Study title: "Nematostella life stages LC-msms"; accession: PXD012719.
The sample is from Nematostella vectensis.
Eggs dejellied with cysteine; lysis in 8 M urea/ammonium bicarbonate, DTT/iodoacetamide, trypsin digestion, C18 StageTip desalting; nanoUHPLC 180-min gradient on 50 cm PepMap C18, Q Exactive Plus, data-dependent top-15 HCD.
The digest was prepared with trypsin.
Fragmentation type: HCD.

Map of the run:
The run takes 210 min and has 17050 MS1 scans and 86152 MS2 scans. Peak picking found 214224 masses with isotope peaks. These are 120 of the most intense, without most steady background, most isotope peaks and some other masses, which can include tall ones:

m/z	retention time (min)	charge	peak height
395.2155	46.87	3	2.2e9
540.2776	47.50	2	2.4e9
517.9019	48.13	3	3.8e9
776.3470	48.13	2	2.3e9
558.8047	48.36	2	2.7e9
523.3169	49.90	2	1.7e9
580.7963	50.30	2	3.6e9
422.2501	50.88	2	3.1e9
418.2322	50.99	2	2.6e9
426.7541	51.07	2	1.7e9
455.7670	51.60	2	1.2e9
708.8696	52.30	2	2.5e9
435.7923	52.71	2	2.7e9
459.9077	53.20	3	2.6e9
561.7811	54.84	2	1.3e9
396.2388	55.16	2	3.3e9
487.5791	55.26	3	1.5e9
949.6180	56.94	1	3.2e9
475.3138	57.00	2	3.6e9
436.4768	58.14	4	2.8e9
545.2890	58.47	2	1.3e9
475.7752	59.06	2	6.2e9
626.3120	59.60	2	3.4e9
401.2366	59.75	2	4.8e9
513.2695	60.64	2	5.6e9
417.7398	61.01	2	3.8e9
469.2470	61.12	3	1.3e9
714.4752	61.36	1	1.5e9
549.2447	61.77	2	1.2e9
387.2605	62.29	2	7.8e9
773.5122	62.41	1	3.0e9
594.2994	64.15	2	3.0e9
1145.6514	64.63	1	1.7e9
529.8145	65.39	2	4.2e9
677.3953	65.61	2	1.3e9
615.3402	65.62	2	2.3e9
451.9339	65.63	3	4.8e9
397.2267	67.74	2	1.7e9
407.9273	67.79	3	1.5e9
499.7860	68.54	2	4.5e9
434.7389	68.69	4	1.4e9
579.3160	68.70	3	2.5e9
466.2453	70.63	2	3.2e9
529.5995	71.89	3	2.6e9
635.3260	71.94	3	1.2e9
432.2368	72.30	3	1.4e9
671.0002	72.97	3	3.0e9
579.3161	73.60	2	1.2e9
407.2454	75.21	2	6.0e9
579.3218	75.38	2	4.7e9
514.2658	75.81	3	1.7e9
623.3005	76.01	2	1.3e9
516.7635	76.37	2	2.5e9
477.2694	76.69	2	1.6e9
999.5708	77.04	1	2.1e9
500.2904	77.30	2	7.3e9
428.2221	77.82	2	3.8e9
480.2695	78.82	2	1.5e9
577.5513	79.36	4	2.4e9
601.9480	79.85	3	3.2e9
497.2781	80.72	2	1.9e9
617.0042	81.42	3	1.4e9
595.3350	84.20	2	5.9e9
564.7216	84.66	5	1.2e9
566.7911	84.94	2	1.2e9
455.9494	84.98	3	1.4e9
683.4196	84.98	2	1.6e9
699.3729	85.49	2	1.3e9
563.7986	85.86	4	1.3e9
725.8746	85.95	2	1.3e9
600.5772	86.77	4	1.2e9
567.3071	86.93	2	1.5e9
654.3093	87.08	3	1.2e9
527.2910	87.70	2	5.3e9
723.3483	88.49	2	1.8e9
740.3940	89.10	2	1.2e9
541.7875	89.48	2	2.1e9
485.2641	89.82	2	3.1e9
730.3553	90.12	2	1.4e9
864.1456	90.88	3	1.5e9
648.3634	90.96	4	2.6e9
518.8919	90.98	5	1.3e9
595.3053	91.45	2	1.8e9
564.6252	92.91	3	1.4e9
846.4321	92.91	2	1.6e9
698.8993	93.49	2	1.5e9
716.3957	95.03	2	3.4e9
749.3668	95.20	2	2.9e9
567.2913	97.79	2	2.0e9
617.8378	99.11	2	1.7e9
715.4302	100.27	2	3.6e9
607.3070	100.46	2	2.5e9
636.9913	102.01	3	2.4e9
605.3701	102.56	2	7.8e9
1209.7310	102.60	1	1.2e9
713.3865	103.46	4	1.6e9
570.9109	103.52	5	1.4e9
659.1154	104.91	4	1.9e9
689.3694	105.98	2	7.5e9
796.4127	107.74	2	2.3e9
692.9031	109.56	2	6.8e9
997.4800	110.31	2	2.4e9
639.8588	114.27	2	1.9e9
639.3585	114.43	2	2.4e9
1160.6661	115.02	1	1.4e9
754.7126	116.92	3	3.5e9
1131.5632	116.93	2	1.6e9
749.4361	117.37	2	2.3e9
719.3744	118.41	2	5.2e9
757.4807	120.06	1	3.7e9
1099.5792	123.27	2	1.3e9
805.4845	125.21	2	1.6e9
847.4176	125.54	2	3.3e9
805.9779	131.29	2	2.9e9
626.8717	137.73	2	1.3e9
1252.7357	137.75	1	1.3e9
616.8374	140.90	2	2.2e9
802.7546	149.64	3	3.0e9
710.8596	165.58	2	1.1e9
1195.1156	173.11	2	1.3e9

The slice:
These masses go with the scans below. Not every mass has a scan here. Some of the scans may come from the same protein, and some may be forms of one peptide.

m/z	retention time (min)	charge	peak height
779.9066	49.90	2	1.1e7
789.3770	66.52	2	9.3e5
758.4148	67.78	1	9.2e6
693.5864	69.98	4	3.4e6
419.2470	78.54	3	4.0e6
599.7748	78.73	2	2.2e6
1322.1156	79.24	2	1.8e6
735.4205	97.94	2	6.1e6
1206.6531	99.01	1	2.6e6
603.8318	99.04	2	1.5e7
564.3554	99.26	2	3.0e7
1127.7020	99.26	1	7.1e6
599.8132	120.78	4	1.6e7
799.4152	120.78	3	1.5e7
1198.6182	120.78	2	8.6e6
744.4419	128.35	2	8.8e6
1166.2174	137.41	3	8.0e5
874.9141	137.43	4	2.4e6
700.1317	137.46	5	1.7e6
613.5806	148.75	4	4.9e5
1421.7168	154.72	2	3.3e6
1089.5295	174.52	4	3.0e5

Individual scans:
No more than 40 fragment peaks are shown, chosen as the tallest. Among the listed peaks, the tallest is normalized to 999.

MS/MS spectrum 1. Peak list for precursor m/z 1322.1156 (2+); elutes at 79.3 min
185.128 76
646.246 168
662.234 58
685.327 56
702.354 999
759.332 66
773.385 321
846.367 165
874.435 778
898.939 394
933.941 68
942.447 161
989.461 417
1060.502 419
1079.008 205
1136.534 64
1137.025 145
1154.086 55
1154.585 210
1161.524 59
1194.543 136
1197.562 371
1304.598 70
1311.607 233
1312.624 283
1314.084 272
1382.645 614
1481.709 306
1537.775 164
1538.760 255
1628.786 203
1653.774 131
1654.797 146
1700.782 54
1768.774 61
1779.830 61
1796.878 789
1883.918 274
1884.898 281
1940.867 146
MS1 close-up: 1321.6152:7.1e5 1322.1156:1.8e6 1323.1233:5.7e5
Peak assignments: 702.354: y6; 773.385: y7 +A; 874.435: y8 +T; 989.461: y9 +D; 1060.502: y10 +A; 1197.562: y11 +H; 1311.607: y12 +N; 1382.645: y13 +A; 1481.709: y14 +V; 1628.786: y15 +F; 1796.878: y17 +PA; 898.939: y17^2; 1883.918: y18 +S; 942.447: y18^2; 1079.008: y20^2 +C(cam)L; 1136.534: y21^2 +D; 185.128: b2 +AI; 646.246: b6; 759.332: b7 +L; 846.367: b8 +S; 1161.524: b11 +PAF; 1653.774: b16; 1768.774: b17 +D; 1940.867: b19 +TA; 685.327: y6-17; 1779.830: y17-17; 933.941: y18-17^2; 1312.624: parent-18^2
Top hit: AIADDC(cam)LSPAFVANHADTAPNSTQR at M+1 (99%)
Protein: Programmed cell death protein 4 (NEMVEDRAFT_v1g233387, A7SMV1)

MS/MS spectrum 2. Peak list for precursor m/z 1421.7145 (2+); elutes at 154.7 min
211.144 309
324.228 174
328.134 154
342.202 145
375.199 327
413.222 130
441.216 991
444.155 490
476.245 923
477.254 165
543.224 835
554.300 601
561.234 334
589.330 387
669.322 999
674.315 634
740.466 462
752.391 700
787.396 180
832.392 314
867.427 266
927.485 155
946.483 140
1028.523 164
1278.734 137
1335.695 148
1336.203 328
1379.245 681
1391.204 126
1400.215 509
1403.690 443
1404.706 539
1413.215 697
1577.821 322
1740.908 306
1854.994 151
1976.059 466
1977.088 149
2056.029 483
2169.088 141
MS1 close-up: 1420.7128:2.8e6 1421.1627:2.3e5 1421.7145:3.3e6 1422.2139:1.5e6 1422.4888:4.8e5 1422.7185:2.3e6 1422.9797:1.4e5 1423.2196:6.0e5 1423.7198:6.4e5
Peak assignments: 1577.821: y15; 1740.908: y16 +Y; 927.485: y17^2 +L; 2056.029: y19 +SD; 1028.523: y19^2; 2169.088: y20 +I; 1335.695: y25^2; 561.234: b5; 674.315: b6 +L; 787.396: b7 +I; 752.391: y14-17^2; 444.155: b4-18; 543.224: b5-18; 1413.215: parent-17^2; 1336.203: y25^2 isotope
Top hit: (carb)-EMASVLISDLYGSTLTRPDIASGFQK (40%)
Protein: Programmed cell death protein 4 (NEMVEDRAFT_v1g233387, A7SMV1), if the peptide is right

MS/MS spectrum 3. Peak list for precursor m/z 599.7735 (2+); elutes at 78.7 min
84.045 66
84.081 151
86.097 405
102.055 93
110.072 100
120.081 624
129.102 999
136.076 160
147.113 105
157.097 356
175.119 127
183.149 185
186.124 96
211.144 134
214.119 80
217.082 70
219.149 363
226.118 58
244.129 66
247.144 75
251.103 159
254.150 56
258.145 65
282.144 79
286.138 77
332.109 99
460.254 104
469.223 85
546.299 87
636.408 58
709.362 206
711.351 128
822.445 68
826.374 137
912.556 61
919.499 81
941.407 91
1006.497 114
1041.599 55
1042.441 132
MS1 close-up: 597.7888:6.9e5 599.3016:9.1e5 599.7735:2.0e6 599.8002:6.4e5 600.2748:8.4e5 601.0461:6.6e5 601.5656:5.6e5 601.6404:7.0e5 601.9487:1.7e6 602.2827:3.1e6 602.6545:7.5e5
Peak assignments: 175.119: y1 +R; 469.223: y3 +MY; 711.351: y5 +IE; 826.374: y6 +D; 941.407: y7 +D; 1042.441: y8 +T; 157.097: b2 +GV; 258.145: b3 +T; 129.102: a2; 217.082: int. TD; 332.109: int. TDD; 84.045: immonium E-18; 86.097: immonium L/I; 102.055: immonium E; 136.076: immonium Y
Top hit: GVTDDIEMYR (99%)
Protein: Protein DD3-3 (NEMVEDRAFT_v1g190366, A7SJ97)

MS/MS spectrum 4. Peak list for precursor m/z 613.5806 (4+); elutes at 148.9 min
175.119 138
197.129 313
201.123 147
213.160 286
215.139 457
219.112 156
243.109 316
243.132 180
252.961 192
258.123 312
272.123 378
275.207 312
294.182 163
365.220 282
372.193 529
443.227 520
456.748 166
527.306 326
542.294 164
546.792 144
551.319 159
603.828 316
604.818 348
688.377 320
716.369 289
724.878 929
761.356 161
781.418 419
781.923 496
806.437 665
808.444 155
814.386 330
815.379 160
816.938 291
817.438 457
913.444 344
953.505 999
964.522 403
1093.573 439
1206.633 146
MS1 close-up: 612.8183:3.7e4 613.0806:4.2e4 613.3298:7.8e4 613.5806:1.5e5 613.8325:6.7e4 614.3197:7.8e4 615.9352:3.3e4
Peak assignments: 275.207: y2 +KK; 551.319: y4 +FE; 688.377: y5 +H; 964.522: y7 +YL; 1093.573: y8 +E; 603.828: y9^2 +L; 724.878: y12^2 +GNA; 781.418: y13^2 +I; 816.938: y14^2 +A; 243.132: b2 +EI; 716.369: y12-17^2; 372.193: b3-18; 443.227: b4-18; 542.294: b5-18; 215.139: a2; 219.112: int. FA; 243.109: int. GNA; 258.123: int. AW; 781.923: y13^2 isotope; 817.438: y14^2 isotope
Top hit: EIFAVAWAIGNALEYLHFEKK at M+2 (99%)
Protein: Protein kinase domain-containing protein (NEMVEDRAFT_v1g114199, A7SDK2)

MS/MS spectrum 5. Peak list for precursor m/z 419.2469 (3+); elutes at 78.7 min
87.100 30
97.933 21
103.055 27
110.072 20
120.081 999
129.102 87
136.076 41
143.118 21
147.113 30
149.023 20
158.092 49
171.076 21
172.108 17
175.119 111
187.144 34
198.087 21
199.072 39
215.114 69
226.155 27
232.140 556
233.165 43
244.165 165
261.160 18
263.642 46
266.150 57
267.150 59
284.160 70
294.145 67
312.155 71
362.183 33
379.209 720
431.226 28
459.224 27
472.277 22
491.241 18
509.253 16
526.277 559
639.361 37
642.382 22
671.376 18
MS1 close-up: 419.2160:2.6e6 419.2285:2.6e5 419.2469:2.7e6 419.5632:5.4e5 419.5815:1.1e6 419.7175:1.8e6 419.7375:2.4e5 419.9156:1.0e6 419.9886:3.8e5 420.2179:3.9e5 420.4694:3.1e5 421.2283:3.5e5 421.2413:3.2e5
Peak assignments: 147.113: y1 +K; 244.165: y2 +P; 472.277: y4 +LD; 642.382: y6 +GL; 671.376: b7; 129.102: y1-18; 226.155: y2-18
Top hit: LKGDLSGLLDPK (85%)
Protein: Protein kinase domain-containing protein (NEMVEDRAFT_v1g114199, A7SDK2)

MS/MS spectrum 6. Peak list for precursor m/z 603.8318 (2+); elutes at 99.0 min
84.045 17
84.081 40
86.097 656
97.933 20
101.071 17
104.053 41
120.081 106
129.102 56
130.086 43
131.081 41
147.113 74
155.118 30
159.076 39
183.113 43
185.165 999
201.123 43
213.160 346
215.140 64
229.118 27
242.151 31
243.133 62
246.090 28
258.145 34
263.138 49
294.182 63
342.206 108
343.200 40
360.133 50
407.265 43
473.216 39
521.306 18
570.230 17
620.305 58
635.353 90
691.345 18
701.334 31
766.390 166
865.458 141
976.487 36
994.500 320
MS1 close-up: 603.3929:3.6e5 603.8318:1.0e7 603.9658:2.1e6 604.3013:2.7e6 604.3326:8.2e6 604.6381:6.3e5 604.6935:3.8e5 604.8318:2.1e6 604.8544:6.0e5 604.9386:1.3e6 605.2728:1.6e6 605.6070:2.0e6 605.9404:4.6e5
Peak assignments: 147.113: y1 +K; 294.182: y2 +F; 407.265: y3 +L; 521.306: y4 +N; 635.353: y5 +N; 766.390: y6 +M; 865.458: y7 +V; 994.500: y8 +E; 213.160: b2 +VI; 342.206: b3 +E; 129.102: y1-18; 130.086: y1-17; 976.487: y8-18; 185.165: a2; 201.123: int. EV-28; 215.140: int. IE-28; 229.118: int. EV; 243.133: int. IE; 246.090: int. MN; 360.133: int. MNN; 473.216: int. MNNL; 84.045: immonium E-18; 84.081: immonium K-17; 86.097: immonium L/I; 104.053: immonium M; 120.081: immonium F
Top hit: VIEVMNNLFK (99%)
Protein: Programmed cell death protein 4 (NEMVEDRAFT_v1g233387, A7SMV1)

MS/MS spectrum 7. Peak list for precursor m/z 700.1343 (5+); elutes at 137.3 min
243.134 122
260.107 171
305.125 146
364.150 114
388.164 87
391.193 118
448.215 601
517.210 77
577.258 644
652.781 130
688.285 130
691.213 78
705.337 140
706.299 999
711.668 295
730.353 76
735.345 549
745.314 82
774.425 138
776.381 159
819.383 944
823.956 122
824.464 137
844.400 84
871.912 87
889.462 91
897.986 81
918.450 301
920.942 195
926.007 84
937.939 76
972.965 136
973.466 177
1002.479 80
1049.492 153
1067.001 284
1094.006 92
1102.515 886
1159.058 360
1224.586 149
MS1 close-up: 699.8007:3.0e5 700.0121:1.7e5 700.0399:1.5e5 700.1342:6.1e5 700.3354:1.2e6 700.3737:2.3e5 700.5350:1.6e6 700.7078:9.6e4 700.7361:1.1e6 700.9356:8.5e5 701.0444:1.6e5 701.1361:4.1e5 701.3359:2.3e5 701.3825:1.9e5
Peak assignments: 391.193: y3 +SER; 448.215: y4 +G; 577.258: y5 +E; 706.299: y6 +E; 819.383: y7 +L; 918.450: y8 +V; 1049.492: y9 +M; 260.107: b2 +C(cam)V; 388.164: b3 +Q; 517.210: b4 +E; 745.314: b6 +LD; 920.942: b15^2; 1002.479: b16^2 +Y; 1067.001: b17^2 +E; 711.668: b17^3; 1102.515: b18^2 +A; 735.345: b18^3; 1159.058: b19^2 +I; 1224.586: b20^2 +M; 688.285: y6-18; 1094.006: b18-17^2; 243.134: int. EL; 364.150: int. YEA
Top hit: C(cam)VQELDVPHFHHELVYEAIMMVLEEGSER (99%)
Protein: Programmed cell death protein 4 (NEMVEDRAFT_v1g233387, A7SMV1)

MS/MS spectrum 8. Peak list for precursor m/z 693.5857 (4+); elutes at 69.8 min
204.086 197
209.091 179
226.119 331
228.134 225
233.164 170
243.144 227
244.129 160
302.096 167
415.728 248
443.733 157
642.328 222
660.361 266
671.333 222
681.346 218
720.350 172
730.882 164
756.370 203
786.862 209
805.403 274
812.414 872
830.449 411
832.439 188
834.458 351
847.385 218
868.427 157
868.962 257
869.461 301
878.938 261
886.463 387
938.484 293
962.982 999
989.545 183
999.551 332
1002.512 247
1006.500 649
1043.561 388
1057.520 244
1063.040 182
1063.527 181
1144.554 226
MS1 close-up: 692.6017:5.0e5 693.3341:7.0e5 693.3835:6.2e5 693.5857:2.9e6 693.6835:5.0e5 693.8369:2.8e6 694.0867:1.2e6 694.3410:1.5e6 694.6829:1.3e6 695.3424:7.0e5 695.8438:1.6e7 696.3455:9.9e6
Peak assignments: 830.449: y7; 415.728: y7^2; 720.350: y13^2; 805.403: y15^2 +VA; 878.938: y16^2 +F; 962.982: y18^2 +PA; 642.328: y18^3; 1006.500: y19^2 +S; 671.333: y19^3; 1063.040: y20^2 +L; 302.096: int. ADD
Top hit: AIADDC(cam)LSPAFVANHADTAPNSTQRK at M+1 (90%)
Protein: Programmed cell death protein 4 (NEMVEDRAFT_v1g233387, A7SMV1)

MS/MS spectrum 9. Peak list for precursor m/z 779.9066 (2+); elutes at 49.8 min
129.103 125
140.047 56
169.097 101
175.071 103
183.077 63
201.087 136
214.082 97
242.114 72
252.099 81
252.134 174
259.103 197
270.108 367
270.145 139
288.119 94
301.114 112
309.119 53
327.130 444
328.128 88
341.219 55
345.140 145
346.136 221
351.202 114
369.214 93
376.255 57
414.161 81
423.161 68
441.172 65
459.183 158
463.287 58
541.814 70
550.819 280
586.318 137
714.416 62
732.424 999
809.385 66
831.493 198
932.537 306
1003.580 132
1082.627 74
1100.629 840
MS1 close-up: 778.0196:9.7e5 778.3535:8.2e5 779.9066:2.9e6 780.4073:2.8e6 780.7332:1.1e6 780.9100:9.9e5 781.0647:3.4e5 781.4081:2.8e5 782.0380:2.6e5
Peak assignments: 376.255: y3 +TKK; 463.287: y4 +S; 732.424: y7 +PTA; 831.493: y8 +V; 932.537: y9 +T; 1003.580: y10 +A; 1100.629: y11 +P; 550.819: y11^2; 201.087: b2 +(ac)-AS; 288.119: b3 +S; 345.140: b4 +G; 459.183: b5 +N; 129.103: y1-18; 714.416: y7-18; 1082.627: y11-18; 541.814: y11-18^2; 183.077: b2-18; 270.108: b3-18; 327.130: b4-18; 441.172: b5-18; 809.385: b9-18; 169.097: int. PA; 175.071: int. SS; 252.134: int. PAT-18; 259.103: int. SGN; 270.145: int. PAT; 346.136: int. SSGN; 369.214: int. PATV; 586.318: int. PTASTK
Top hit: (ac)-ASSGNPATVPTASTKK (99%)
Protein: Programmed cell death protein 4 (NEMVEDRAFT_v1g233387, A7SMV1)

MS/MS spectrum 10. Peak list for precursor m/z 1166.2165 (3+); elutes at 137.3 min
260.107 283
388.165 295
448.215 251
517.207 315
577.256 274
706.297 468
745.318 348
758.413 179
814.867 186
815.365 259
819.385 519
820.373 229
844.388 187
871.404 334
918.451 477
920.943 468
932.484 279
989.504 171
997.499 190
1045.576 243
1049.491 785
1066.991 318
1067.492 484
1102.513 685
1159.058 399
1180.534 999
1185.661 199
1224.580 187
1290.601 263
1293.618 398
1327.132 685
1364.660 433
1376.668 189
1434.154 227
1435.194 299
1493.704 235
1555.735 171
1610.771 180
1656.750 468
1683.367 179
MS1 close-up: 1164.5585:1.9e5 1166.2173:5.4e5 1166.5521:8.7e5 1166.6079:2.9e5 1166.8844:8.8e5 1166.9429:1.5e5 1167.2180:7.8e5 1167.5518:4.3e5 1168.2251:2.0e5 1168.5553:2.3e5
Same neutral mass as scan 7, in a different charge state and at about the same time. Shared peaks include scan 7's b19^2, b20^2, y4, y5, y6, y7, y8 and y9.
Peak assignments: 448.215: y4; 577.256: y5 +E; 706.297: y6 +E; 819.385: y7 +L; 918.451: y8 +V; 1049.491: y9 +M; 1180.534: y10 +M; 1293.618: y11 +I; 1364.660: y12 +A; 1493.704: y13 +E; 1656.750: y14 +Y; 1327.132: y22^2; 1376.668: y23^2 +V; 260.107: b2 +C(cam)V; 388.165: b3 +Q; 517.207: b4 +E; 745.318: b6 +LD; 844.388: b7 +V; 814.867: b13^2; 871.404: b14^2 +L; 920.943: b15^2 +V; 1066.991: b17^2 +YE; 1102.513: b18^2 +A; 1159.058: b19^2 +I; 1224.580: b20^2 +M; 820.373: y14-17^2; 1610.771: y27-17^2; 815.365: b13^2 isotope; 1067.492: b17^2 isotope
Top hit: C(cam)VQELDVPHFHHELVYEAIMMVLEEGSER (99%)
Protein: Programmed cell death protein 4 (NEMVEDRAFT_v1g233387, A7SMV1)

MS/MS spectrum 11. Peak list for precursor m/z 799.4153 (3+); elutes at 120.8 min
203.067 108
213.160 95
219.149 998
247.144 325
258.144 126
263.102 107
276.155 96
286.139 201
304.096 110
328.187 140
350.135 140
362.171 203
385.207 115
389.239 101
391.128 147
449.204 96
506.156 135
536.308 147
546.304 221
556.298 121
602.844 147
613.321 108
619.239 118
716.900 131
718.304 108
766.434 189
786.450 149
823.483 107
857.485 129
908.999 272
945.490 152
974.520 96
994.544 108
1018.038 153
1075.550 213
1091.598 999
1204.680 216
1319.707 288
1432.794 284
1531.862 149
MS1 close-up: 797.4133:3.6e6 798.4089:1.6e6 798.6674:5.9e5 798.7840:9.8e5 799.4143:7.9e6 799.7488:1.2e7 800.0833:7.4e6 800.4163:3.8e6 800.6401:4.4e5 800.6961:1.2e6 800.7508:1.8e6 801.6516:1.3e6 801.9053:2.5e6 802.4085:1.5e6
Peak assignments: 276.155: y2 +EK; 389.239: y3 +L; 536.308: y4 +F; 786.450: y6 +HI; 857.485: y7 +A; 994.544: y8 +H; 1091.598: y9 +P; 546.304: y9^2; 1204.680: y10 +I; 602.844: y10^2; 1319.707: y11 +D; 1432.794: y12 +L; 716.900: y12^2; 1531.862: y13 +V; 766.434: y13^2; 908.999: y16^2 +GDI; 974.520: y17^2 +M; 1018.038: y18^2 +S; 1075.550: y19^2 +D; 247.144: b2 +VF; 362.171: b3 +D; 449.204: b4 +S; 258.144: y2-18; 219.149: a2; 203.067: int. DS; 213.160: int. IV; 263.102: int. FD; 286.139: int. GDI; 304.096: int. MGD; 328.187: int. DIV; 350.135: int. FDS; 385.207: int. GDIV; 391.128: int. DSMG; 556.298: int. PHAHI
Top hit: VFDSMGDIVLDIPHAHIFLEK (99%)
Protein: Programmed cell death protein 4 (NEMVEDRAFT_v1g233387, A7SMV1)

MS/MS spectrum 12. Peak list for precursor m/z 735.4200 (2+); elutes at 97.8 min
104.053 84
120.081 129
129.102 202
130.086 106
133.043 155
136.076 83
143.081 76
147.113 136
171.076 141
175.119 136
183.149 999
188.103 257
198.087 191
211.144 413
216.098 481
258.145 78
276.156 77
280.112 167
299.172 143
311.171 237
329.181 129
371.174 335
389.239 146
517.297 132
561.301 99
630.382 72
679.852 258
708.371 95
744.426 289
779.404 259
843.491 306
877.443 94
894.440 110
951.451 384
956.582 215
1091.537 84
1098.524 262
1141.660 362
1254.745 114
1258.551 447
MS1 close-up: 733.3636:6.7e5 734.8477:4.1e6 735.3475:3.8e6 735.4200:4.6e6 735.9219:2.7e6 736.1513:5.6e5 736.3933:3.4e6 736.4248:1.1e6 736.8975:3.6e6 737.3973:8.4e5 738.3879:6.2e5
Peak assignments: 147.113: y1 +K; 276.156: y2 +E; 389.239: y3 +L; 517.297: y4 +Q; 630.382: y5 +I; 744.426: y6 +N; 843.491: y7 +V; 956.582: y8 +L; 1141.660: y10 +GQ; 1254.745: y11 +L; 216.098: b2 +NT; 329.181: b3 +L; 129.102: y1-18; 130.086: y1-17; 258.145: y2-18; 198.087: b2-18; 311.171: b3-18; 188.103: a2; 299.172: int. LGQ
Top hit: NTLGQLVNIQLEK (99%)
Protein: Protein DD3-3 (NEMVEDRAFT_v1g190366, A7SJ97)

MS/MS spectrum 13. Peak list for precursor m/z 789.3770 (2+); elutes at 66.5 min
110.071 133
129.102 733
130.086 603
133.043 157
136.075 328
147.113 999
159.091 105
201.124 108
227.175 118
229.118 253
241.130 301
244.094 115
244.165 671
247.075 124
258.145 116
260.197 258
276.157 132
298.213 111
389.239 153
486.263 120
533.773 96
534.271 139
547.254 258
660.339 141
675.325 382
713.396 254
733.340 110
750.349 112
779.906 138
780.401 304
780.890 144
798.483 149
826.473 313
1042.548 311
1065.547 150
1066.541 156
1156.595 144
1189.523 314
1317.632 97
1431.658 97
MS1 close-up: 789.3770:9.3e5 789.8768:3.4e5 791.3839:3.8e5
Peak assignments: 147.113: y1 +K; 276.157: y2 +E; 389.239: y3 +L; 675.325: y11^2; 229.118: b2 +ID; 1189.523: b10; 1431.658: b12 +LE; 129.102: y1-18; 130.086: y1-17; 258.145: y2-18; 486.263: y4-18; 201.124: a2
Top hit: IDEMSNRIDDLEK (90%)
Protein: Heat shock factor-binding protein 1 (NEMVEDRAFT_v1g237320, A7SJY7)

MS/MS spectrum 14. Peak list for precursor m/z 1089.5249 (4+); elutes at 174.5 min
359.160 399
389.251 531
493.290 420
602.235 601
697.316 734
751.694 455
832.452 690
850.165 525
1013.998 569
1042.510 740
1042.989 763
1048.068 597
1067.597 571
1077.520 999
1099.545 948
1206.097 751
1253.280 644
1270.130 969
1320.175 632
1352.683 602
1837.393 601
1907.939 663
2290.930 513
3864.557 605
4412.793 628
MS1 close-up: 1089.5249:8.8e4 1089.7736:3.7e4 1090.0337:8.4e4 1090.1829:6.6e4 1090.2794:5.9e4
Peak assignments: 389.251: y3 +ITR; 832.452: y7; 1077.520: y9 +NM; 1352.683: y11 +FQ; 1042.510: y17^2; 1206.097: y20^2 +TLL; 1270.130: y21^2 +Q; 359.160: b4; 602.235: b6 +EN
Top hit: SGDVENPEN(deam)LQDLTGFVQTLLTQMQDKFQNMSDQIITR (20%) or SGDVENPENLQDLTGFVQTLLTQMQDKFQNMSDQIITR at M+1 (10%) or SGDVENPENLQDLTGFVQTLLTQ(deam)MQDKFQNMSDQIITR (10%) or SGDVENPENLQDLTGFVQTLLTQMQ(deam)DKFQNMSDQIITR (5%)
Protein: Heat shock factor-binding protein 1 (NEMVEDRAFT_v1g237320, A7SJY7), if the peptide is right

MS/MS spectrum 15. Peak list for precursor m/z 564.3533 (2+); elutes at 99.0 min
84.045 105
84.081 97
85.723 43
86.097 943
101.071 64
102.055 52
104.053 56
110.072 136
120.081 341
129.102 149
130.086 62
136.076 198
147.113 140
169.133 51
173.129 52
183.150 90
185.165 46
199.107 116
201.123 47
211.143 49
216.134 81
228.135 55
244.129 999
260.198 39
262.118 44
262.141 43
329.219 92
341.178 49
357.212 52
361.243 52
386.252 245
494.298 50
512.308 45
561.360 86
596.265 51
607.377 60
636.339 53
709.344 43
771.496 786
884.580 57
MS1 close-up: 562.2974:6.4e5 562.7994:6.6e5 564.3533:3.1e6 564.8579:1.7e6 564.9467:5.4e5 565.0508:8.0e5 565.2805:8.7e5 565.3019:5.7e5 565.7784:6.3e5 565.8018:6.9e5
Peak assignments: 147.113: y1 +K; 260.198: y2 +L; 361.243: y3 +T; 561.360: y5 +SL; 771.496: y7 +PI; 386.252: y7^2; 884.580: y8 +I; 244.129: b3 +SGV; 357.212: b4 +I; 129.102: y1-18; 130.086: y1-17; 216.134: a3; 329.219: a4; 173.129: int. IS-28; 183.150: int. IP-28; 201.123: int. IS; 211.143: int. IP; 512.308: int. PISLT; 84.081: immonium K-17; 86.097: immonium L/I
Top hit: SGVIPISLTLK (99%)
Protein: Programmed cell death protein 4 (NEMVEDRAFT_v1g233387, A7SMV1)

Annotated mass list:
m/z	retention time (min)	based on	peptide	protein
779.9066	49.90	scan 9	(ac)-ASSGNPATVPTASTKK	Programmed cell death protein 4 (A7SMV1)
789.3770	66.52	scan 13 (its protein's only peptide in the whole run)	IDEMSNRIDDLEK	Heat shock factor-binding protein 1 (A7SJY7) (rests on one peptide)
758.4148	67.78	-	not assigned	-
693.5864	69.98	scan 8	AIADDC(cam)LSPAFVANHADTAPNSTQRK at M+1	Programmed cell death protein 4 (A7SMV1)
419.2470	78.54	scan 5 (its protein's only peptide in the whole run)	LKGDLSGLLDPK	Protein kinase domain-containing protein (A7SDK2) (rests on one peptide)
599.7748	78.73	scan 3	GVTDDIEMYR	Protein DD3-3 (A7SJ97)
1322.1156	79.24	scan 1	AIADDC(cam)LSPAFVANHADTAPNSTQR at M+1	Programmed cell death protein 4 (A7SMV1)
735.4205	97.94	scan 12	NTLGQLVNIQLEK	Protein DD3-3 (A7SJ97)
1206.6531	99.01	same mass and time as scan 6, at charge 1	VIEVMNNLFK	Programmed cell death protein 4 (A7SMV1)
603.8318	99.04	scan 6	VIEVMNNLFK	Programmed cell death protein 4 (A7SMV1)
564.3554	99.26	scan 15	SGVIPISLTLK	Programmed cell death protein 4 (A7SMV1)
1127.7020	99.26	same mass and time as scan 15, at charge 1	SGVIPISLTLK	Programmed cell death protein 4 (A7SMV1)
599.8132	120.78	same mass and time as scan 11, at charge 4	VFDSMGDIVLDIPHAHIFLEK	Programmed cell death protein 4 (A7SMV1)
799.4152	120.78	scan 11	VFDSMGDIVLDIPHAHIFLEK	Programmed cell death protein 4 (A7SMV1)
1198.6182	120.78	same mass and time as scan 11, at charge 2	VFDSMGDIVLDIPHAHIFLEK	Programmed cell death protein 4 (A7SMV1)
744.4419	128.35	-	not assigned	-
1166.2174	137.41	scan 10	C(cam)VQELDVPHFHHELVYEAIMMVLEEGSER	Programmed cell death protein 4 (A7SMV1)
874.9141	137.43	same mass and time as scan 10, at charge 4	C(cam)VQELDVPHFHHELVYEAIMMVLEEGSER	Programmed cell death protein 4 (A7SMV1)
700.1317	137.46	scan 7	C(cam)VQELDVPHFHHELVYEAIMMVLEEGSER	Programmed cell death protein 4 (A7SMV1)
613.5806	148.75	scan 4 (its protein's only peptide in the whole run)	EIFAVAWAIGNALEYLHFEKK at M+2	Protein kinase domain-containing protein (A7SDK2) (rests on one peptide)
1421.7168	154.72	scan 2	(carb)-EMASVLISDLYGSTLTRPDIASGFQK (only a guess)	Programmed cell death protein 4 (A7SMV1), if the peptide is right
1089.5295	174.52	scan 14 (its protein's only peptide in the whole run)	SGDVENPEN(deam)LQDLTGFVQTLLTQMQDKFQNMSDQIITR (only a guess)	Heat shock factor-binding protein 1 (A7SJY7), if the peptide is right (rests on one peptide)

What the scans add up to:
- Scans 1, 6, 7, 8, 9, 10, 11 and 15: 7 peptides of Programmed cell death protein 4 (NEMVEDRAFT_v1g233387, A7SMV1). These scans cover residues 2-17, 245-270, 327-365, 385-405 and 413-423 of its 443 residues. Scan 2 may belong here too.
- Scans 3 and 12: 2 peptides of Protein DD3-3 (NEMVEDRAFT_v1g190366, A7SJ97). These scans cover residues 610-622 and 672-681 of its 771 residues.
- Scans 4 and 5: 2 peptides of Protein kinase domain-containing protein (NEMVEDRAFT_v1g114199, A7SDK2). These scans cover residues 109-129 and 160-171 of its 294 residues.